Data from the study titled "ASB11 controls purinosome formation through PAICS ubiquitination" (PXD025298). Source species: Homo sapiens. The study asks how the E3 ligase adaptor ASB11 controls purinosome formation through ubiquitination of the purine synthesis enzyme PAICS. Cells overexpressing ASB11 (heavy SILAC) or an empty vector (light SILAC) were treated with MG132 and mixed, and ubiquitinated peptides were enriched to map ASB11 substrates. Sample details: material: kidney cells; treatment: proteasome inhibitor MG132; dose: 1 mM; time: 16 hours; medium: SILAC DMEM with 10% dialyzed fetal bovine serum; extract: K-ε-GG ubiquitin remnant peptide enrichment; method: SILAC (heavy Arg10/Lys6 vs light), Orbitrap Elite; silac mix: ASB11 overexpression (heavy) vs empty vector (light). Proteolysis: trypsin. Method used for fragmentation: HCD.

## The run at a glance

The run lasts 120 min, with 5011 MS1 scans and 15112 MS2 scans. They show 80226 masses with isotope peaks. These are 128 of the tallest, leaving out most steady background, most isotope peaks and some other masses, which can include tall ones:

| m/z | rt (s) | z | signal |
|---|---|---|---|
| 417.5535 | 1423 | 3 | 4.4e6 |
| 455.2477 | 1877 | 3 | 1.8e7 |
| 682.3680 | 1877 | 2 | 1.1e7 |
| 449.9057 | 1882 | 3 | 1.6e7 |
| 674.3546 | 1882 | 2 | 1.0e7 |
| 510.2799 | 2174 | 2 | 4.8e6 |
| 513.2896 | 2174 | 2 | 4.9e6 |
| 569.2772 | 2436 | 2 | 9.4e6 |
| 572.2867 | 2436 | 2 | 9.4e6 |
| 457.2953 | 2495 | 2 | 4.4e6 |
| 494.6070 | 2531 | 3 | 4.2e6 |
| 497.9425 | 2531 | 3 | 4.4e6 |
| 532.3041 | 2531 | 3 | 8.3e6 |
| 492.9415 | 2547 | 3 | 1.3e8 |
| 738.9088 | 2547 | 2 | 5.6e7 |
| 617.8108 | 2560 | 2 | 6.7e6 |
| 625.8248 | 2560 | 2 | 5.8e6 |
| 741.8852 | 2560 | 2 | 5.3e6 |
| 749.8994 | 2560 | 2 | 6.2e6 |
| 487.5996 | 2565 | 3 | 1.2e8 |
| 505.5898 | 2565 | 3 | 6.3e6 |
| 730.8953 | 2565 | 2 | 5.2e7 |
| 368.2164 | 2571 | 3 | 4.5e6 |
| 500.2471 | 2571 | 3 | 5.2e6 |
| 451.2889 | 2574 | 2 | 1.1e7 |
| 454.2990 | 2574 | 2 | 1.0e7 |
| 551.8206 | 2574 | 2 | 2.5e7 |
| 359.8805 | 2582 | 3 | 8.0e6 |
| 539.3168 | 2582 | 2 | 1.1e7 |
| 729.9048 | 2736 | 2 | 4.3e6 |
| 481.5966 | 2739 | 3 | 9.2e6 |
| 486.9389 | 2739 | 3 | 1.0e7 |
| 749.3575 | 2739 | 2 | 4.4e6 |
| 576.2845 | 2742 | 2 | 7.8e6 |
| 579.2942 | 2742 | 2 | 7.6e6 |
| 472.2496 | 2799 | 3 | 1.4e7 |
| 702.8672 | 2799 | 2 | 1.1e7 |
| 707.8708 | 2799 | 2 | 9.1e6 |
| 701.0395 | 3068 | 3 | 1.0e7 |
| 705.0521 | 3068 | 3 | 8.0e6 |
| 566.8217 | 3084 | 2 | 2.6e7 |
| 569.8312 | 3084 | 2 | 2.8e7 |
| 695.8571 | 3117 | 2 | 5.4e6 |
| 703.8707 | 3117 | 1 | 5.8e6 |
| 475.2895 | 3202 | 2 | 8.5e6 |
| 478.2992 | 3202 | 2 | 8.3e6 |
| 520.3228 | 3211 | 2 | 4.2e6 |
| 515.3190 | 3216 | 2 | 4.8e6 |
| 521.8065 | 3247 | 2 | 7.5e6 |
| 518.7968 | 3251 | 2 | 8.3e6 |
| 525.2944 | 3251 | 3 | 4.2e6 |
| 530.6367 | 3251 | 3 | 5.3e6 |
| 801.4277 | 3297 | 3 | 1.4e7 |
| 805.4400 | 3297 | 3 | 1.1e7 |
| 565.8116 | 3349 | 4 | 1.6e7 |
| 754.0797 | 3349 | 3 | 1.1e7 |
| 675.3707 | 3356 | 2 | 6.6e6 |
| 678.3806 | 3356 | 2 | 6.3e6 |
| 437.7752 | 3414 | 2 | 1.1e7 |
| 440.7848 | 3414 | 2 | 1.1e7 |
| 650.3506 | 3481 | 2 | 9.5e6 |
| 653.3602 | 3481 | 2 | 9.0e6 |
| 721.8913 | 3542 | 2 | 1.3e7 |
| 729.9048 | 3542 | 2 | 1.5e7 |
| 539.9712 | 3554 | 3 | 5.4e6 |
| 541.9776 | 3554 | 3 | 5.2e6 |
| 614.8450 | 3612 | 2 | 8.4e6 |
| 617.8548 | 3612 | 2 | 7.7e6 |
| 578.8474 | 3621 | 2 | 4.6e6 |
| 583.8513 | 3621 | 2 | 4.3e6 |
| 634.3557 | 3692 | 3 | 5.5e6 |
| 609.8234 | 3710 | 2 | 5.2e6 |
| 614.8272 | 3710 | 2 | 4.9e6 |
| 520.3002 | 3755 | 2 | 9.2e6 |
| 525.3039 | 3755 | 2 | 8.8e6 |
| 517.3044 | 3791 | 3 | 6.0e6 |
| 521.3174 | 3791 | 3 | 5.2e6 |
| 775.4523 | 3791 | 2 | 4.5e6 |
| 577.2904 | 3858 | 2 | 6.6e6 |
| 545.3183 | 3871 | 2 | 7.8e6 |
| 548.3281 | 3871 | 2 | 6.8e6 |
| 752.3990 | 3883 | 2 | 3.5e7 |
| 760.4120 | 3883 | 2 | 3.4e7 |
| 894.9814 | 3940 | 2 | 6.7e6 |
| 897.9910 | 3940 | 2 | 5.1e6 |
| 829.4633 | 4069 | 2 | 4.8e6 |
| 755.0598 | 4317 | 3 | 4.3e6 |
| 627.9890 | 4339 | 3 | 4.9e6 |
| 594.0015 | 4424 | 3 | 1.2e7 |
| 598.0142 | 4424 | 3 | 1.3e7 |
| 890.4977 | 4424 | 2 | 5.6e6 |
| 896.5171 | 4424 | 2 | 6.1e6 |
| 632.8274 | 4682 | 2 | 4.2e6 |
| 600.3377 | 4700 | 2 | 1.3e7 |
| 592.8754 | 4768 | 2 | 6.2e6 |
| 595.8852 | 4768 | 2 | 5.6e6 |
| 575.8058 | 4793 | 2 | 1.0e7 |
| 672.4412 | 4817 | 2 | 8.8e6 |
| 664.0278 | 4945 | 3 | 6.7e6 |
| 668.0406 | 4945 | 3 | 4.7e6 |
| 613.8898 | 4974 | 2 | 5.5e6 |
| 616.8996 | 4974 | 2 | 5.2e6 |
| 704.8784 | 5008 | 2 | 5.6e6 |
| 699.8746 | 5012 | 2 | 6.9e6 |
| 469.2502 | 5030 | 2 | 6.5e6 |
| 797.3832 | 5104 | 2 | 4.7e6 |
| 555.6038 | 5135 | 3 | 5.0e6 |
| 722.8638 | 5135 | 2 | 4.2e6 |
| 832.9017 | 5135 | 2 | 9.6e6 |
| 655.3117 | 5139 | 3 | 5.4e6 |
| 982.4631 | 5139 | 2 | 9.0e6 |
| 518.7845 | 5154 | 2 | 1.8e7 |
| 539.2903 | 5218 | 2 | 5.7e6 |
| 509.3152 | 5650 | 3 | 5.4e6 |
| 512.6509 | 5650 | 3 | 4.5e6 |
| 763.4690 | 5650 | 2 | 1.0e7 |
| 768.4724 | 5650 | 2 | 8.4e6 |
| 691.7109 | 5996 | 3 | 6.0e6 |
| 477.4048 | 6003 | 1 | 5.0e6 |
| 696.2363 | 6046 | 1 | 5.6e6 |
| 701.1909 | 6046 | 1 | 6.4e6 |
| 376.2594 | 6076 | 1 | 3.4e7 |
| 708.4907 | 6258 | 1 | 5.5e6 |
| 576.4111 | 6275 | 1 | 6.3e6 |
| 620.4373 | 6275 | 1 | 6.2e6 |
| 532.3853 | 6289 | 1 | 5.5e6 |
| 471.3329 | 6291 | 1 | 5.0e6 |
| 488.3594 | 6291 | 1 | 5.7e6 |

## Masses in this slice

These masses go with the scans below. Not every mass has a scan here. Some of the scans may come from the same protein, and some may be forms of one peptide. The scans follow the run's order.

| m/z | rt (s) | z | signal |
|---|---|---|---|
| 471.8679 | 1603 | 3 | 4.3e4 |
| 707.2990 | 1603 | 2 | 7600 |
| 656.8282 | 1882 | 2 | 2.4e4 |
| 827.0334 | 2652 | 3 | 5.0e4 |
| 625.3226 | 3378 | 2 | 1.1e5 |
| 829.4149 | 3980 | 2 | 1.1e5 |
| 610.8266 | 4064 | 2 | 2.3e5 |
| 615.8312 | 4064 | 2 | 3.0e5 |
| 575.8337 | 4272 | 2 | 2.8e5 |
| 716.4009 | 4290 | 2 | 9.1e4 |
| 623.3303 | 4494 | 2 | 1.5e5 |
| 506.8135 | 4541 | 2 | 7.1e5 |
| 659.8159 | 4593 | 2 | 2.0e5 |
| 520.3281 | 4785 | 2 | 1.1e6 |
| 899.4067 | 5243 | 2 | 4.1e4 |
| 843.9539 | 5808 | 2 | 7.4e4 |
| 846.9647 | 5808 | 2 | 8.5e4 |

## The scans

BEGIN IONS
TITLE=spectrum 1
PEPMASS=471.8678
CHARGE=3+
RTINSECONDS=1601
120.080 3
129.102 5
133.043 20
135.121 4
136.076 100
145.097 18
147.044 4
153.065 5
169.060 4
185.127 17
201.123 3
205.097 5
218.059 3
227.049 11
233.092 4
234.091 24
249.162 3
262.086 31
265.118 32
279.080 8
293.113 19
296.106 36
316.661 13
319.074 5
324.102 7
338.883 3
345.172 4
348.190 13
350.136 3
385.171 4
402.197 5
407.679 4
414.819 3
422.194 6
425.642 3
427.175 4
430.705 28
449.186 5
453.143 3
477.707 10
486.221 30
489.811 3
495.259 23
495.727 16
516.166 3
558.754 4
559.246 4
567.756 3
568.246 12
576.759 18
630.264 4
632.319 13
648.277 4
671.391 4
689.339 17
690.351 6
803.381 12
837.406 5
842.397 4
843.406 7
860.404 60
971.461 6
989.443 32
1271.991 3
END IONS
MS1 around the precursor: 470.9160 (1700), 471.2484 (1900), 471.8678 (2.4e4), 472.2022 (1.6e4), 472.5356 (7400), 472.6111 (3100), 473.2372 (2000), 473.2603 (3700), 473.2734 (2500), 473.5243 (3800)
Putative IDs: {"TC(+57.02)YEGNGHFYR(+10.01)": "99%"}
Protein: Urokinase-type plasminogen activator (PLAU, P00749)
Matched peaks: {"y1": 185.127, "y2": 348.190, "y3": 495.259, "y4": 632.319, "y4++": 316.661, "y5": 689.339, "y5++": 345.172, "y6": 803.381, "y6++": 402.197, "y7": 860.404, "y7++": 430.705, "y8": 989.443, "y9++": 576.759, "b2": 262.086, "y7-NH3++": 422.194, "y8-H2O++": 486.221, "y9-H2O++": 567.756, "y9-NH3++": 568.246, "a2": 234.091, "int. YE-CO": 265.118, "int. YE": 293.113, "int. C(+57.02)Y-CO": 296.106, "int. C(+57.02)Y": 324.102, "int. YEG": 350.136, "int. C(+57.02)YE": 453.143, "Imm-F": 120.080, "Imm-C(cam)": 133.043, "Imm-Y": 136.076, "y5 iso1": 690.351}

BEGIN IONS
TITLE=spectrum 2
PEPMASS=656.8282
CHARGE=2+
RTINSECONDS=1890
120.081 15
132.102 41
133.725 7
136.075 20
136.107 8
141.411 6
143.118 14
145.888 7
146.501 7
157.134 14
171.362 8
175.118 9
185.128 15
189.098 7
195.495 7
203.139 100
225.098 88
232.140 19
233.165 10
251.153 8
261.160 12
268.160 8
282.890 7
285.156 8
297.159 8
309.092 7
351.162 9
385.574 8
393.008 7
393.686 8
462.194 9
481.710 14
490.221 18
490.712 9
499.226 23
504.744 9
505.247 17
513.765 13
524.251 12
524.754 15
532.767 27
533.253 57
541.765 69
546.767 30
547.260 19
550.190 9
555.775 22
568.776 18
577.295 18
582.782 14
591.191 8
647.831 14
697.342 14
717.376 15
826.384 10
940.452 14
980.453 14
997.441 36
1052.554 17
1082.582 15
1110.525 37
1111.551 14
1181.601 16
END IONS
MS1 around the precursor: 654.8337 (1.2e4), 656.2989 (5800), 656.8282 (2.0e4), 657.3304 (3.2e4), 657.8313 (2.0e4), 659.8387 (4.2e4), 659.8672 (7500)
Putative IDs: {"SHTK(+114.04)EENGLAL": "99%"}
Protein: Urokinase-type plasminogen activator (PLAU, P00749)
Matched peaks: {"y1": 132.102, "y2": 203.139, "b2": 225.098, "b5": 697.342, "b6": 826.384, "b7": 940.452, "b8": 997.441, "b8++": 499.226, "b9": 1110.525, "b9++": 555.775, "b10": 1181.601, "y2-H2O": 185.128, "b7-NH3++": 462.194, "b8-NH3": 980.453, "b8-H2O++": 490.221, "b8-NH3++": 490.712, "b9-H2O++": 546.767, "b9-NH3++": 547.260, "b10-NH3++": 582.782, "parent-H2O++": 647.831, "int. NGL": 285.156}

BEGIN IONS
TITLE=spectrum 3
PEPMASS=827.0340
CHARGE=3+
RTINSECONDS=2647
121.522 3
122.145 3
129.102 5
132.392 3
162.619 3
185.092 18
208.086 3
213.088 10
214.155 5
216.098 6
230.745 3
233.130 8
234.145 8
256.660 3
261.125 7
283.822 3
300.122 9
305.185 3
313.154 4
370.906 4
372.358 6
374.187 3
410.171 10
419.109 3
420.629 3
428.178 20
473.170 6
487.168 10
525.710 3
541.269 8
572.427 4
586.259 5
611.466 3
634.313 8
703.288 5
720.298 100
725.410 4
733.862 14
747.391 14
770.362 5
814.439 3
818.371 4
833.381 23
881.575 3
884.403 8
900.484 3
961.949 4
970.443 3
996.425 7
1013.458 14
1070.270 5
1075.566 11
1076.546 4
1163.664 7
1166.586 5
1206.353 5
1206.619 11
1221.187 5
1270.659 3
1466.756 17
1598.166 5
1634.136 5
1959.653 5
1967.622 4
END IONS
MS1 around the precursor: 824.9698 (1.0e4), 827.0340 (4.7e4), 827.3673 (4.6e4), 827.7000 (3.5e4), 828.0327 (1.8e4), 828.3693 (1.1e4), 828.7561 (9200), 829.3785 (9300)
Putative IDs: {"DPSQIDNNEPYMK(+114.04)IPC(+57.02)NDSK": "99%"}
Protein: Eukaryotic translation initiation factor 3 subunit I (EIF3I, Q13347)
Matched peaks: {"y2": 234.145, "y6": 720.298, "y7": 833.381, "y8": 1075.566, "y11++": 733.862, "b2": 213.088, "b3": 300.122, "b4": 428.178, "b5": 541.269, "b7": 770.362, "b8": 884.403, "b9": 1013.458, "y1-H2O": 129.102, "y6-NH3": 703.288, "b4-H2O": 410.171, "b9-NH3": 996.425, "a2": 185.092, "int. SQ": 216.098, "int. PY-CO": 233.130, "int. PY": 261.125, "int. PSQ": 313.154, "int. MK(+114.04)": 374.187, "int. DNNE": 473.170, "int. PC(+57.02)ND": 487.168, "int. PYMK(+114.04)": 634.313, "int. PYMK(+114.04)I": 747.391}

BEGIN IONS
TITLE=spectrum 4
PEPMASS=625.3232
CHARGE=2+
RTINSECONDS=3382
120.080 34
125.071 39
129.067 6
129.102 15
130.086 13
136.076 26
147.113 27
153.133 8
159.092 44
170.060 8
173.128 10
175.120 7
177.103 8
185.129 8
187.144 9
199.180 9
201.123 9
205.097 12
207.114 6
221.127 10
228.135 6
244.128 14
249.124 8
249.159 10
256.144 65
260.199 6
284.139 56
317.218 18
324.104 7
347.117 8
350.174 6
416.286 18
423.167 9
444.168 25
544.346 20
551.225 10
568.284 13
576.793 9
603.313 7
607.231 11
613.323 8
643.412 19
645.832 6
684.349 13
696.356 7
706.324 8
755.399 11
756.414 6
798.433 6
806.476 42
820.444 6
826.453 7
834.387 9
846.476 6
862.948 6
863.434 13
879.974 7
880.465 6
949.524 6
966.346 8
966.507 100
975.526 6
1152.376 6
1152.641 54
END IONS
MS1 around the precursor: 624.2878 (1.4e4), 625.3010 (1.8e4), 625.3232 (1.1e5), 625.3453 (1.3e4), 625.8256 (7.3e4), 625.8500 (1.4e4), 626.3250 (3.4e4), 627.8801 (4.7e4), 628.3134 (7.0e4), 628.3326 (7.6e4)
Putative IDs: {"PWC(+57.02)YVQVGLK": "99%"}
Protein: Urokinase-type plasminogen activator (PLAU, P00749)
Matched peaks: {"y1": 147.113, "y2": 260.199, "y3": 317.218, "y4": 416.286, "y5": 544.346, "y6": 643.412, "y7": 806.476, "y8": 966.507, "y9++": 576.793, "b2": 284.139, "b3": 444.168, "b4": 607.231, "y1-H2O": 129.102, "y1-NH3": 130.086, "y9-NH3++": 568.284, "a2": 256.144, "int. VQ": 228.135, "int. C(+57.02)Y": 324.104, "int. WC(+57.02)": 347.117, "int. C(+57.02)YV": 423.167, "int. C(+57.02)YVQ": 551.225, "Imm-Y": 136.076, "Imm-W": 159.092}

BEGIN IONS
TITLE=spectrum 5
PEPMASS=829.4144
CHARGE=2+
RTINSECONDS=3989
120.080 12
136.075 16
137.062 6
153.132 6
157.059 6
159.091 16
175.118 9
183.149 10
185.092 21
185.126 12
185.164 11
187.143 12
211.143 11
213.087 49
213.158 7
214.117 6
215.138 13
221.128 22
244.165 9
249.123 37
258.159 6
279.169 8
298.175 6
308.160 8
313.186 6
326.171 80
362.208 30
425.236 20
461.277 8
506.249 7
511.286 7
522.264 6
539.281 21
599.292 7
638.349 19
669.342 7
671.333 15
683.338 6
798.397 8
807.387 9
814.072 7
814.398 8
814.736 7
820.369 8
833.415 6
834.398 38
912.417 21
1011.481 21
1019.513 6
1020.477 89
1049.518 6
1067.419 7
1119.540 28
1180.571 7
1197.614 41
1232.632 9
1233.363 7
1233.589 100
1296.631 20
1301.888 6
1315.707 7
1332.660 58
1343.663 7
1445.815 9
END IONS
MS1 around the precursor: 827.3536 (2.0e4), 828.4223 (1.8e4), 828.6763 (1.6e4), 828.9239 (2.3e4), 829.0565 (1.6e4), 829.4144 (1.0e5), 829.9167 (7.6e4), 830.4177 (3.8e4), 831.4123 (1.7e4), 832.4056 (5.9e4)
Putative IDs: {"DPIVNVWYSVNGER(+10.01)": "99%"}
Protein: Eukaryotic translation initiation factor 3 subunit I (EIF3I, Q13347)
Matched peaks: {"y1": 185.126, "y6": 671.333, "y7": 834.398, "y8": 1020.477, "y9": 1119.540, "y10": 1233.589, "y11": 1332.660, "b2": 213.087, "b3": 326.171, "b4": 425.236, "b5": 539.281, "b6": 638.349, "b3-H2O": 308.160, "a2": 185.092, "a3": 298.175, "a5": 511.286, "int. PI-CO": 183.149, "int. IV-CO": 185.164, "int. PI": 211.143, "int. IV": 213.158, "int. VN": 214.117, "int. VNV": 313.186, "Imm-Y": 136.075, "Imm-W": 159.091}

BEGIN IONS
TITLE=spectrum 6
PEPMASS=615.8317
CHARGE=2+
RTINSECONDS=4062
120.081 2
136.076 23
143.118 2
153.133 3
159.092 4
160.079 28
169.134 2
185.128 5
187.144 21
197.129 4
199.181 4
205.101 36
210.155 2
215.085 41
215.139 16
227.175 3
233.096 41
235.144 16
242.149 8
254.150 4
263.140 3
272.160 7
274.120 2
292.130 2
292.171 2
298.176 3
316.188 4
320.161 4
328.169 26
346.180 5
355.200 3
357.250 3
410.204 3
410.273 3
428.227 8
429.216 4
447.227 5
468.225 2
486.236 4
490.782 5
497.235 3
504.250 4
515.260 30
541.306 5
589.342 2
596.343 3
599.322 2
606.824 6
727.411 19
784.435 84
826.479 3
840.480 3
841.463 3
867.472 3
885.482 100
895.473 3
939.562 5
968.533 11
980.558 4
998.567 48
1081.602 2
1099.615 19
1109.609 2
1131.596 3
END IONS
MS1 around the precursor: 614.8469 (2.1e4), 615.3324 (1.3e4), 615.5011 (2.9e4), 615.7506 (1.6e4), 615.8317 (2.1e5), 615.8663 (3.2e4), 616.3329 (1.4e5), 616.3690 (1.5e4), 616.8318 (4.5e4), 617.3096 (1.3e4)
Putative IDs: {"MTLTGIVSWGR(+10.01)": "99%"}
Protein: Urokinase-type plasminogen activator (PLAU, P00749)
Matched peaks: {"y1": 185.128, "y2": 242.149, "y3": 428.227, "y4": 515.260, "y6": 727.411, "y7": 784.435, "y8": 885.482, "y9": 998.567, "y10": 1099.615, "b2": 233.096, "b3": 346.180, "b4": 447.227, "b5": 504.250, "y8-H2O": 867.472, "y9-H2O": 980.558, "y9-H2O++": 490.782, "y10-H2O": 1081.602, "y10-H2O++": 541.306, "b2-H2O": 215.085, "b3-H2O": 328.169, "b4-H2O": 429.216, "b5-H2O": 486.236, "b6-H2O": 599.322, "a2": 205.101, "parent-H2O++": 606.824, "int. TL-CO": 187.144, "int. TL-H2O": 197.129, "int. TL": 215.139, "int. LTG-H2O": 254.150, "int. LTG": 272.160, "int. SW": 274.120, "int. TLT-H2O": 298.176, "int. TLT": 316.188, "Imm-W": 159.092}

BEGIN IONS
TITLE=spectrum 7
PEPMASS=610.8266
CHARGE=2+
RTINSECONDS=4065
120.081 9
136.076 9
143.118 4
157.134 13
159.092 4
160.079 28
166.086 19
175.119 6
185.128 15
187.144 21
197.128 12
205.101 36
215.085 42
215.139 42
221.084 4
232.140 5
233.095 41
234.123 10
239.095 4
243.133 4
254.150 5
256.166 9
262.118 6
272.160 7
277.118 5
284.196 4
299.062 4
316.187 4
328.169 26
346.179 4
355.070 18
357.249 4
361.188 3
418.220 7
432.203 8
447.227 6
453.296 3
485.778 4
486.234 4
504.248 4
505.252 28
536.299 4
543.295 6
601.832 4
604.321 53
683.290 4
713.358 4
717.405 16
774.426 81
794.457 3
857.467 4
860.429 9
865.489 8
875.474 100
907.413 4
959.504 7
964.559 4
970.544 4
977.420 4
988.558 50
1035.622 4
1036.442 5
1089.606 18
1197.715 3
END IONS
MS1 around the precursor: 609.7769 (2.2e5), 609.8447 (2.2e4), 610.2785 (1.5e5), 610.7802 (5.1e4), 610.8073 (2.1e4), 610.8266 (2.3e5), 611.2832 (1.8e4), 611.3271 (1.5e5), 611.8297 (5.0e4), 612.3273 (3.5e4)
Against scan 6, this peptide measures about 10.01 Da lighter. The peaks in common include that scan's b2, b3, b4 and b5. Shifted by that mass: scan 6's y1 to 175.119, y2 to 232.140, y3 to 418.220, y4 to 505.252, y6 to 717.405.
Putative IDs: {"MTLTGIVSWGR": "99%"}
Protein: Urokinase-type plasminogen activator (PLAU, P00749)
Matched peaks: {"y1": 175.119, "y2": 232.140, "y3": 418.220, "y4": 505.252, "y5": 604.321, "y6": 717.405, "y7": 774.426, "y8": 875.474, "y9": 988.558, "y10": 1089.606, "b2": 233.095, "b3": 346.179, "b4": 447.227, "b5": 504.248, "y8-H2O": 857.467, "y9-H2O": 970.544, "y9-H2O++": 485.778, "y10-H2O++": 536.299, "b2-H2O": 215.085, "b3-H2O": 328.169, "b5-H2O": 486.234, "a2": 205.101, "int. TL-CO": 187.144, "int. TL-H2O": 197.128, "int. TL": 215.139, "int. LTG-H2O": 254.150, "int. LTG": 272.160, "int. TLT": 316.187, "Imm-W": 159.092}

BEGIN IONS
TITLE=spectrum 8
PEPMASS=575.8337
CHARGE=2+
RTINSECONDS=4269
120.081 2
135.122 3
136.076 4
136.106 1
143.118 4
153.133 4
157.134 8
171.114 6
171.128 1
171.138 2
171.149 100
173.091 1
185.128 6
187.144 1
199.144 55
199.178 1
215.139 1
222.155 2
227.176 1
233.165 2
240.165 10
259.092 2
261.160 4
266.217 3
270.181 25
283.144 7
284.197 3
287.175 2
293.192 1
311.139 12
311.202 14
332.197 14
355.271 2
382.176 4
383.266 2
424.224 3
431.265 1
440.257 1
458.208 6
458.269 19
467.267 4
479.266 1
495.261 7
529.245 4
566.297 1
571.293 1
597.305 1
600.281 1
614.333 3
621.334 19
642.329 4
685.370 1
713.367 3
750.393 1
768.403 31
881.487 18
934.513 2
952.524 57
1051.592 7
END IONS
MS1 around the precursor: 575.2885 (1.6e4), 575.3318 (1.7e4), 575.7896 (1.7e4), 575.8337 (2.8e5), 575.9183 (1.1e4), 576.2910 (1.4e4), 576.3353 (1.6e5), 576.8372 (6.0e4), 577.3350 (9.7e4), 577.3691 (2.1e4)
Putative IDs: {"VVALFYFASK(+6.02)": "99%"}
Protein: Apoptosis regulator BAX (BAX, Q07812)
Matched peaks: {"y1": 153.133, "y2": 240.165, "y3": 311.202, "y4": 458.269, "y5": 621.334, "y6": 768.403, "y7": 881.487, "y8": 952.524, "y9": 1051.592, "b2": 199.144, "b3": 270.181, "b4": 383.266, "y1-H2O": 135.122, "y1-NH3": 136.106, "y2-H2O": 222.155, "y3-H2O": 293.192, "y4-H2O": 440.257, "y6-H2O": 750.393, "y8-H2O": 934.513, "a2": 171.149, "a4": 355.271, "int. VA-CO": 143.118, "int. AL-CO": 157.134, "int. VA": 171.114, "int. AL": 185.128, "int. LF-CO": 233.165, "int. LF": 261.160, "int. FY-CO": 283.144, "int. VAL": 284.197, "int. FY": 311.139, "int. ALF": 332.197, "int. YFA": 382.176, "int. LFY": 424.224, "int. VALF": 431.265, "int. FYF": 458.208, "int. ALFY": 495.261, "int. FYFA": 529.245, "int. LFYF": 571.293, "Imm-F": 120.081, "Imm-Y": 136.076}

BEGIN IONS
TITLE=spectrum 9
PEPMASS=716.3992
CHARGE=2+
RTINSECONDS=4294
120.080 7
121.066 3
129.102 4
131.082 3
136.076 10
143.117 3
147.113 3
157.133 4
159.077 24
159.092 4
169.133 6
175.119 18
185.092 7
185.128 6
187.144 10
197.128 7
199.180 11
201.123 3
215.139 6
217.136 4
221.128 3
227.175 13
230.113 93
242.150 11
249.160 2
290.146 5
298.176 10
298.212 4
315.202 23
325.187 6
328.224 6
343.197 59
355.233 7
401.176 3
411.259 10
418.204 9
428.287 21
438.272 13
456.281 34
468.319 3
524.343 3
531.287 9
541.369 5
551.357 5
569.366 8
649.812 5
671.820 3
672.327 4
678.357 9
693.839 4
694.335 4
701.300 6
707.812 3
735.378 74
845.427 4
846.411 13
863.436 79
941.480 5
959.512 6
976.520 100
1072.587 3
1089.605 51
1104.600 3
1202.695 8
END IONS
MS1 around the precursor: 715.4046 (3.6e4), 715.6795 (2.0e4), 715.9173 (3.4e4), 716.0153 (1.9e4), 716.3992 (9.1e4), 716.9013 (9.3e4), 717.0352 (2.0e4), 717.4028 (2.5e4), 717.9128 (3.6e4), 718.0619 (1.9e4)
Putative IDs: {"TGALLLQGFIQDR": "99%"}
Protein: Apoptosis regulator BAX (BAX, Q07812)
Matched peaks: {"y1": 175.119, "y2": 290.146, "y3": 418.204, "y4": 531.287, "y5": 678.357, "y6": 735.378, "y7": 863.436, "y8": 976.520, "y9": 1089.605, "y10": 1202.695, "b2": 159.077, "b3": 230.113, "b4": 343.197, "b5": 456.281, "b6": 569.366, "y3-NH3": 401.176, "y7-H2O": 845.427, "y7-NH3": 846.411, "y9-NH3": 1072.587, "b4-H2O": 325.187, "b5-H2O": 438.272, "b6-H2O": 551.357, "a2": 131.082, "a4": 315.202, "a5": 428.287, "a6": 541.369, "int. AL-CO": 157.133, "int. AL": 185.128, "int. LL-CO": 199.180, "int. LL": 227.175, "int. LQ": 242.150, "int. ALL": 298.212, "int. LLQ": 355.233, "int. LLLQ": 468.319, "Imm-F": 120.080}

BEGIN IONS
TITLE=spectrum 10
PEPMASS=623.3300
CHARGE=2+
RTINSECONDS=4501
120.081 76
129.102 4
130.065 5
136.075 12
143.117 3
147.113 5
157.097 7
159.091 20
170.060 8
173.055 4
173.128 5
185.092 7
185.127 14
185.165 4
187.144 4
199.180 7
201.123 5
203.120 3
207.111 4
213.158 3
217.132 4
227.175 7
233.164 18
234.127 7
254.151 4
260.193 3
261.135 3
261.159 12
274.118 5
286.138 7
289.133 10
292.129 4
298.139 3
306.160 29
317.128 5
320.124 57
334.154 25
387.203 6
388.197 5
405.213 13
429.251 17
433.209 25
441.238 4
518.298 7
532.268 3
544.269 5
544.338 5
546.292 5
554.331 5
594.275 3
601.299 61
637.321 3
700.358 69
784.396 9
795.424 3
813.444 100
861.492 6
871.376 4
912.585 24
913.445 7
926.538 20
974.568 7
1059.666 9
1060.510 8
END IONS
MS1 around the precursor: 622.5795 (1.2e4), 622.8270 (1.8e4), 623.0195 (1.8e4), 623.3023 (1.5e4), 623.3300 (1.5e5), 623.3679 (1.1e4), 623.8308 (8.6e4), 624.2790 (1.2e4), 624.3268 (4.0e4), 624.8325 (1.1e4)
Putative IDs: {"GDFILVGDLMR(+10.01)": "99%"}
Protein: DNA damage-binding protein 1 (DDB1, Q16531)
Matched peaks: {"y1": 185.127, "y3": 429.251, "y5": 601.299, "y6": 700.358, "y7": 813.444, "y8": 926.538, "b2": 173.055, "b3": 320.124, "b4": 433.209, "b5": 546.292, "a3": 292.129, "a4": 405.213, "a5": 518.298, "int. VG-CO": 129.102, "int. VG": 157.097, "int. LV-CO": 185.165, "int. IL-CO": 199.180, "int. LV": 213.158, "int. IL": 227.175, "int. FI-CO": 233.164, "int. FI": 261.159, "int. GDL": 286.138, "Imm-F": 120.081}

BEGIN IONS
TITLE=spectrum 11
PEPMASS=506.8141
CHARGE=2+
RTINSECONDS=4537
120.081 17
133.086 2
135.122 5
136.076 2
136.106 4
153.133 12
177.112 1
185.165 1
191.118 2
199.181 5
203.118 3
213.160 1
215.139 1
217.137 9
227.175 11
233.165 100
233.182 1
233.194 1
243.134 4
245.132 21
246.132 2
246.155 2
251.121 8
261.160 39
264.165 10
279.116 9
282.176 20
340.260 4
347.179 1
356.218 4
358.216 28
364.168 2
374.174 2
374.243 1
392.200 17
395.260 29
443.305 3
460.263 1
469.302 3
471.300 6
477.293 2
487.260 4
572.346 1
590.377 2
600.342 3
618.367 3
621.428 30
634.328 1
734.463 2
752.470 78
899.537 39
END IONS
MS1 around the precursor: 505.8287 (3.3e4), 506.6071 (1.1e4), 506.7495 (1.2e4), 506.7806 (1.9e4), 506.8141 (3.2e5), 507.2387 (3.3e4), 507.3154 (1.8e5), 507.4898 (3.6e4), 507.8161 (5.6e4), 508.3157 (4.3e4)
Putative IDs: {"LFMLLLEK(+6.02)": "99%"}
Protein: DNA damage-binding protein 1 (DDB1, Q16531)
Matched peaks: {"y1": 153.133, "y2": 282.176, "y3": 395.260, "y5": 621.428, "y6": 752.470, "y7": 899.537, "b2": 261.160, "b3": 392.200, "b5": 618.367, "y1-H2O": 135.122, "y1-NH3": 136.106, "y2-H2O": 264.165, "y6-H2O": 734.463, "a2": 233.165, "a5": 590.377, "int. LL-CO": 199.181, "int. LE-CO": 215.139, "int. ML-CO": 217.137, "int. LL": 227.175, "int. LE": 243.134, "int. ML": 245.132, "int. FM-CO": 251.121, "int. FM": 279.116, "int. LLL": 340.260, "int. LLE": 356.218, "int. MLL": 358.216, "int. LLLE": 469.302, "int. MLLL": 471.300, "Imm-F": 120.081, "int. ML iso1": 246.132}

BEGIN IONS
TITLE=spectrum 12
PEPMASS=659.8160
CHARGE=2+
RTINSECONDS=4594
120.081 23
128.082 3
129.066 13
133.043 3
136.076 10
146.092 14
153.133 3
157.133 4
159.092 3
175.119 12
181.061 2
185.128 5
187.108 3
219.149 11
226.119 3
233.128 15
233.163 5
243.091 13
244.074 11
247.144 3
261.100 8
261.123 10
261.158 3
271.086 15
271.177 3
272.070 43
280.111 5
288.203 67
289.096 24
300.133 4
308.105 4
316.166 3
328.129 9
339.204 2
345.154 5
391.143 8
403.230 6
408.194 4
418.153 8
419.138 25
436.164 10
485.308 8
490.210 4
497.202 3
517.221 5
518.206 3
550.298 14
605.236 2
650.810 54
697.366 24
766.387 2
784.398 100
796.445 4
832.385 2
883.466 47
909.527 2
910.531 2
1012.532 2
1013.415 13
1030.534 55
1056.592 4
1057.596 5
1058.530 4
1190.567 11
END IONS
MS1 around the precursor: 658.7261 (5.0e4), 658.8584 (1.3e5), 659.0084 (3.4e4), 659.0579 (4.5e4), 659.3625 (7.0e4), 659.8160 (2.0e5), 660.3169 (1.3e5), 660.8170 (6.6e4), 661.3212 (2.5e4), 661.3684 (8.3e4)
Putative IDs: {"QC(+57.02)FVSFFDLR": "99%"}
Protein: Eukaryotic translation initiation factor 3 subunit I (EIF3I, Q13347)
Matched peaks: {"y1": 175.119, "y2": 288.203, "y3": 403.230, "y4": 550.298, "y5": 697.366, "y6": 784.398, "y7": 883.466, "y8": 1030.534, "y9": 1190.567, "b2": 289.096, "b3": 436.164, "y2-NH3": 271.177, "y6-H2O": 766.387, "y8-H2O": 1012.532, "b2-H2O": 271.086, "b2-NH3": 272.070, "b3-H2O": 418.153, "b3-NH3": 419.138, "b4-H2O": 517.221, "b4-NH3": 518.206, "b5-NH3": 605.236, "b8-H2O": 1013.415, "a2": 261.100, "parent-H2O++": 650.810, "int. VS": 187.108, "int. FV-CO": 219.149, "int. FV": 247.144, "int. C(+57.02)F-CO": 280.111, "int. C(+57.02)F": 308.105, "int. SFFD": 497.202, "Imm-F": 120.081, "Imm-C(cam)": 133.043}

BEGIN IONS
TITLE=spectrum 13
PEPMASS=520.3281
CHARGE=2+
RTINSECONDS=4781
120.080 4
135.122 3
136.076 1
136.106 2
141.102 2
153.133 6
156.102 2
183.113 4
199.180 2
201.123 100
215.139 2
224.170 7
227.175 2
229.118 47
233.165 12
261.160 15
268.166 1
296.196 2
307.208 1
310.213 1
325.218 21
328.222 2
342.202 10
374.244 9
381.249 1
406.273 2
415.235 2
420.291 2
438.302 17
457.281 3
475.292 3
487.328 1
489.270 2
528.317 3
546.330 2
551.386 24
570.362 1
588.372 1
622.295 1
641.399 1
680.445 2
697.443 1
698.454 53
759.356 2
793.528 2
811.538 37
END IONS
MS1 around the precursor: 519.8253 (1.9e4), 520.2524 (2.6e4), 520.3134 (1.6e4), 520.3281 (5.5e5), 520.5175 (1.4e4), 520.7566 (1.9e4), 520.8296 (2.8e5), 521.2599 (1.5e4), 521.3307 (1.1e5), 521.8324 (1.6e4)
Putative IDs: {"DLLFILTAK(+6.02)": "99%"}
Protein: DNA damage-binding protein 1 (DDB1, Q16531)
Matched peaks: {"y1": 153.133, "y2": 224.170, "y3": 325.218, "y4": 438.302, "y5": 551.386, "y6": 698.454, "y7": 811.538, "y7++": 406.273, "b2": 229.118, "b3": 342.202, "b4": 489.270, "y1-H2O": 135.122, "y1-NH3": 136.106, "y3-H2O": 307.208, "y4-H2O": 420.291, "y6-H2O": 680.445, "y7-H2O": 793.528, "a2": 201.123, "int. LL-CO": 199.180, "int. LT": 215.139, "int. LL": 227.175, "int. LF-CO": 233.165, "int. LF": 261.160, "int. ILT-H2O": 310.213, "int. ILT": 328.222, "int. LLF": 374.244, "int. FILT": 475.292, "int. LLFI": 487.328, "Imm-F": 120.080}

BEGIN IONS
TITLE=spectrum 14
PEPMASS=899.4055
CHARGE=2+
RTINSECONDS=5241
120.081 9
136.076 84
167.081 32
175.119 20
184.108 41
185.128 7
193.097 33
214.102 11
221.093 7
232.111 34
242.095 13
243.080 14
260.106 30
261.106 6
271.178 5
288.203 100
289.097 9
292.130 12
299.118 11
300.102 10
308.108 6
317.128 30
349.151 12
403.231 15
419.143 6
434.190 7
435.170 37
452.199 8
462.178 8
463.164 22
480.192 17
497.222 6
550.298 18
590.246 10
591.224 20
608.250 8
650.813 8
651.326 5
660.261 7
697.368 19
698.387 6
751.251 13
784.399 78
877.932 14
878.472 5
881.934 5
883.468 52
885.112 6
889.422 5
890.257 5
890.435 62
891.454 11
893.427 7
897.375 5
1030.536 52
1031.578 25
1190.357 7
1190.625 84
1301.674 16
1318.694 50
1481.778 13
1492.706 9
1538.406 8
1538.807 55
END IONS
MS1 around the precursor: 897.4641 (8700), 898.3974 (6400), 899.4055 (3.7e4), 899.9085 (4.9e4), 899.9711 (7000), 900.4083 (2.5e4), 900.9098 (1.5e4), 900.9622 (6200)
Relative to scan 12, this peptide measures about 479.18 Da heavier. Shared peaks include scan 12's y1, y2, y3, y4, y5, y6, y7 and y8.
Putative IDs: {"QMGYQC(+57.02)FVSFFDLR": "99%"}
Protein: Eukaryotic translation initiation factor 3 subunit I (EIF3I, Q13347)
Matched peaks: {"y1": 175.119, "y2": 288.203, "y3": 403.231, "y4": 550.298, "y5": 697.368, "y6": 784.399, "y7": 883.468, "y8": 1030.536, "b2": 260.106, "b3": 317.128, "b4": 480.192, "b5": 608.250, "y2-NH3": 271.178, "y10-H2O++": 650.813, "b2-H2O": 242.095, "b2-NH3": 243.080, "b3-H2O": 299.118, "b3-NH3": 300.102, "b4-H2O": 462.178, "b4-NH3": 463.164, "b5-NH3": 591.224, "b6-NH3": 751.251, "a2": 232.111, "a4": 452.199, "int. GY-CO": 193.097, "int. GY": 221.093, "int. QC(+57.02)-CO": 261.106, "int. QC(+57.02)": 289.097, "int. YQ": 292.130, "int. C(+57.02)F": 308.108, "int. GYQ": 349.151, "Imm-F": 120.081, "Imm-Y": 136.076, "y10-H2O++ iso1": 651.326}

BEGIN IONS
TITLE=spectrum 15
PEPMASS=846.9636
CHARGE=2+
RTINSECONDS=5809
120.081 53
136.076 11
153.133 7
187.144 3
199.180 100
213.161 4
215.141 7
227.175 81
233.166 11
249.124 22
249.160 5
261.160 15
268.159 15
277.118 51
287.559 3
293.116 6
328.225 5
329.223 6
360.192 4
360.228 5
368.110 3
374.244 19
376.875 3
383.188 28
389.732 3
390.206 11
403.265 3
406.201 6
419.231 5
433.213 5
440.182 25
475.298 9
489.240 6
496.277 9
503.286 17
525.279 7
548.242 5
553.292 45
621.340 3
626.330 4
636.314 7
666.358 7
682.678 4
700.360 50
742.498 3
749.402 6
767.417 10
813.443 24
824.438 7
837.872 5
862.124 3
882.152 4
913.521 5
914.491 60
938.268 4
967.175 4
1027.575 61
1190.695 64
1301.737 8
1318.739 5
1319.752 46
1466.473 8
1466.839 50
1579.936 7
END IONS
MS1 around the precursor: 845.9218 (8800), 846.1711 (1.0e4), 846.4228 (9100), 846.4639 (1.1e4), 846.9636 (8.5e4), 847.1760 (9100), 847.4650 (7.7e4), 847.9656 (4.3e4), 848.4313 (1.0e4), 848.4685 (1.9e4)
Putative IDs: {"LLFEYLTLFGIDDK(+6.02)": "99%"}
Protein: Histidine--tRNA ligase, cytoplasmic (HARS1, P12081)
Matched peaks: {"y1": 153.133, "y2": 268.159, "y3": 383.188, "y4": 496.277, "y5": 553.292, "y6": 700.360, "y7": 813.443, "y8": 914.491, "y9": 1027.575, "b2": 227.175, "b3": 374.244, "b4": 503.286, "b5": 666.358, "a2": 199.180, "a4": 475.298, "int. LT-CO": 187.144, "int. LT": 215.141, "int. LF-CO": 233.166, "int. FE-CO": 249.124, "int. LF": 261.160, "int. FE": 277.118, "int. EY": 293.116, "int. LTL": 328.225, "int. LFE": 390.206, "int. EYL": 406.201, "int. TLFG": 419.231, "int. FGID": 433.213, "int. FEY": 440.182, "Imm-F": 120.081, "Imm-Y": 136.076}

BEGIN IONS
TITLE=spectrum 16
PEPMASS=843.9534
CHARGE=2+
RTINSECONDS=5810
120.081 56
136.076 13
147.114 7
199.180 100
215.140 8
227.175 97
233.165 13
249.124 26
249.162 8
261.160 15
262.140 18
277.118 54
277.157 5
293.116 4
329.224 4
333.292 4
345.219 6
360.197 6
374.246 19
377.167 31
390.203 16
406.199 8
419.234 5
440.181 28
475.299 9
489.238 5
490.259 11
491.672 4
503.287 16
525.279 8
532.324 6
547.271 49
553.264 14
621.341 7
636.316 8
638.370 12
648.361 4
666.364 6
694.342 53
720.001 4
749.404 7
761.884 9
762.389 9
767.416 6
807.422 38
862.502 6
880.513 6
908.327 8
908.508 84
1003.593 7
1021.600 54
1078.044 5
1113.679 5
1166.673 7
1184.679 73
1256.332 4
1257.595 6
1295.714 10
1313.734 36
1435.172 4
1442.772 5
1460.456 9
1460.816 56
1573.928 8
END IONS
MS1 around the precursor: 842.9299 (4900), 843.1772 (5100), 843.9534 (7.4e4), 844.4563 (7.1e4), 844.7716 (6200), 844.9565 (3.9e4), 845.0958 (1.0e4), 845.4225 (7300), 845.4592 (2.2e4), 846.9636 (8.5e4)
Against scan 15, this peptide measures about 6.02 Da lighter. The peaks in common include scan 15's b2, b3, b4 and b5. Shifted by that mass: scan 15's y1 to 147.114, y2 to 262.140, y3 to 377.167, y4 to 490.259, y5 to 547.271.
Putative IDs: {"LLFEYLTLFGIDDK": "99%"}
Protein: Histidine--tRNA ligase, cytoplasmic (HARS1, P12081)
Matched peaks: {"y1": 147.114, "y2": 262.140, "y3": 377.167, "y4": 490.259, "y5": 547.271, "y6": 694.342, "y7": 807.422, "b2": 227.175, "b3": 374.246, "b4": 503.287, "b5": 666.364, "b7": 880.513, "b5-H2O": 648.361, "a2": 199.180, "a4": 475.299, "int. LT": 215.140, "int. LF-CO": 233.165, "int. FE-CO": 249.124, "int. YL-CO": 249.162, "int. LF": 261.160, "int. FE": 277.118, "int. YL": 277.157, "int. EY": 293.116, "int. LFE": 390.203, "int. EYL": 406.199, "int. TLFG": 419.234, "int. FEY": 440.181, "int. LFEY": 553.264, "Imm-F": 120.081, "Imm-Y": 136.076}

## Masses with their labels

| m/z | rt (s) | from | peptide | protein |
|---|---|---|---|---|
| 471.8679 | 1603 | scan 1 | TC(+57.02)YEGNGHFYR(+10.01) | PLAU |
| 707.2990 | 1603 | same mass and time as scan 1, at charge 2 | TC(+57.02)YEGNGHFYR(+10.01) | PLAU |
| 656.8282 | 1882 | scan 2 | SHTK(+114.04)EENGLAL | PLAU |
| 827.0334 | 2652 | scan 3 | DPSQIDNNEPYMK(+114.04)IPC(+57.02)NDSK | EIF3I |
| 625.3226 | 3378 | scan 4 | PWC(+57.02)YVQVGLK | PLAU |
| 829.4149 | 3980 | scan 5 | DPIVNVWYSVNGER(+10.01) | EIF3I |
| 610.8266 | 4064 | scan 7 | MTLTGIVSWGR | PLAU |
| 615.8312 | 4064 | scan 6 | MTLTGIVSWGR(+10.01) | PLAU |
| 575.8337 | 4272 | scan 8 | VVALFYFASK(+6.02) | BAX |
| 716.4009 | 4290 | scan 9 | TGALLLQGFIQDR | BAX |
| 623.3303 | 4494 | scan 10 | GDFILVGDLMR(+10.01) | DDB1 |
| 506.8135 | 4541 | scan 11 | LFMLLLEK(+6.02) | DDB1 |
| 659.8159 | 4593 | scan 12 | QC(+57.02)FVSFFDLR | EIF3I |
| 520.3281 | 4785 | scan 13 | DLLFILTAK(+6.02) | DDB1 |
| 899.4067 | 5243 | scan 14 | QMGYQC(+57.02)FVSFFDLR | EIF3I |
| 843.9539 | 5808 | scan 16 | LLFEYLTLFGIDDK | HARS1 |
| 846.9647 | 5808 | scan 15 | LLFEYLTLFGIDDK(+6.02) | HARS1 |

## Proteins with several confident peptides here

- Scans 1, 2, 4, 6 and 7: 4 peptides of Urokinase-type plasminogen activator (PLAU, P00749). These scans cover residues 69-79, 131-140, 388-398 and 421-431 of its 431 residues.
- Scans 3, 5, 12 and 14: 4 peptides of Eukaryotic translation initiation factor 3 subunit I (EIF3I, Q13347). These scans cover residues 31-44 and 115-148 of its 325 residues.
- Scans 8 and 9: 2 peptides of Apoptosis regulator BAX (BAX, Q07812). These scans cover residues 22-34 and 110-119 of its 192 residues.
- Scans 10, 11 and 13: 3 peptides of DNA damage-binding protein 1 (DDB1, Q16531). These scans cover residues 75-83, 280-287 and 918-928 of its 1140 residues.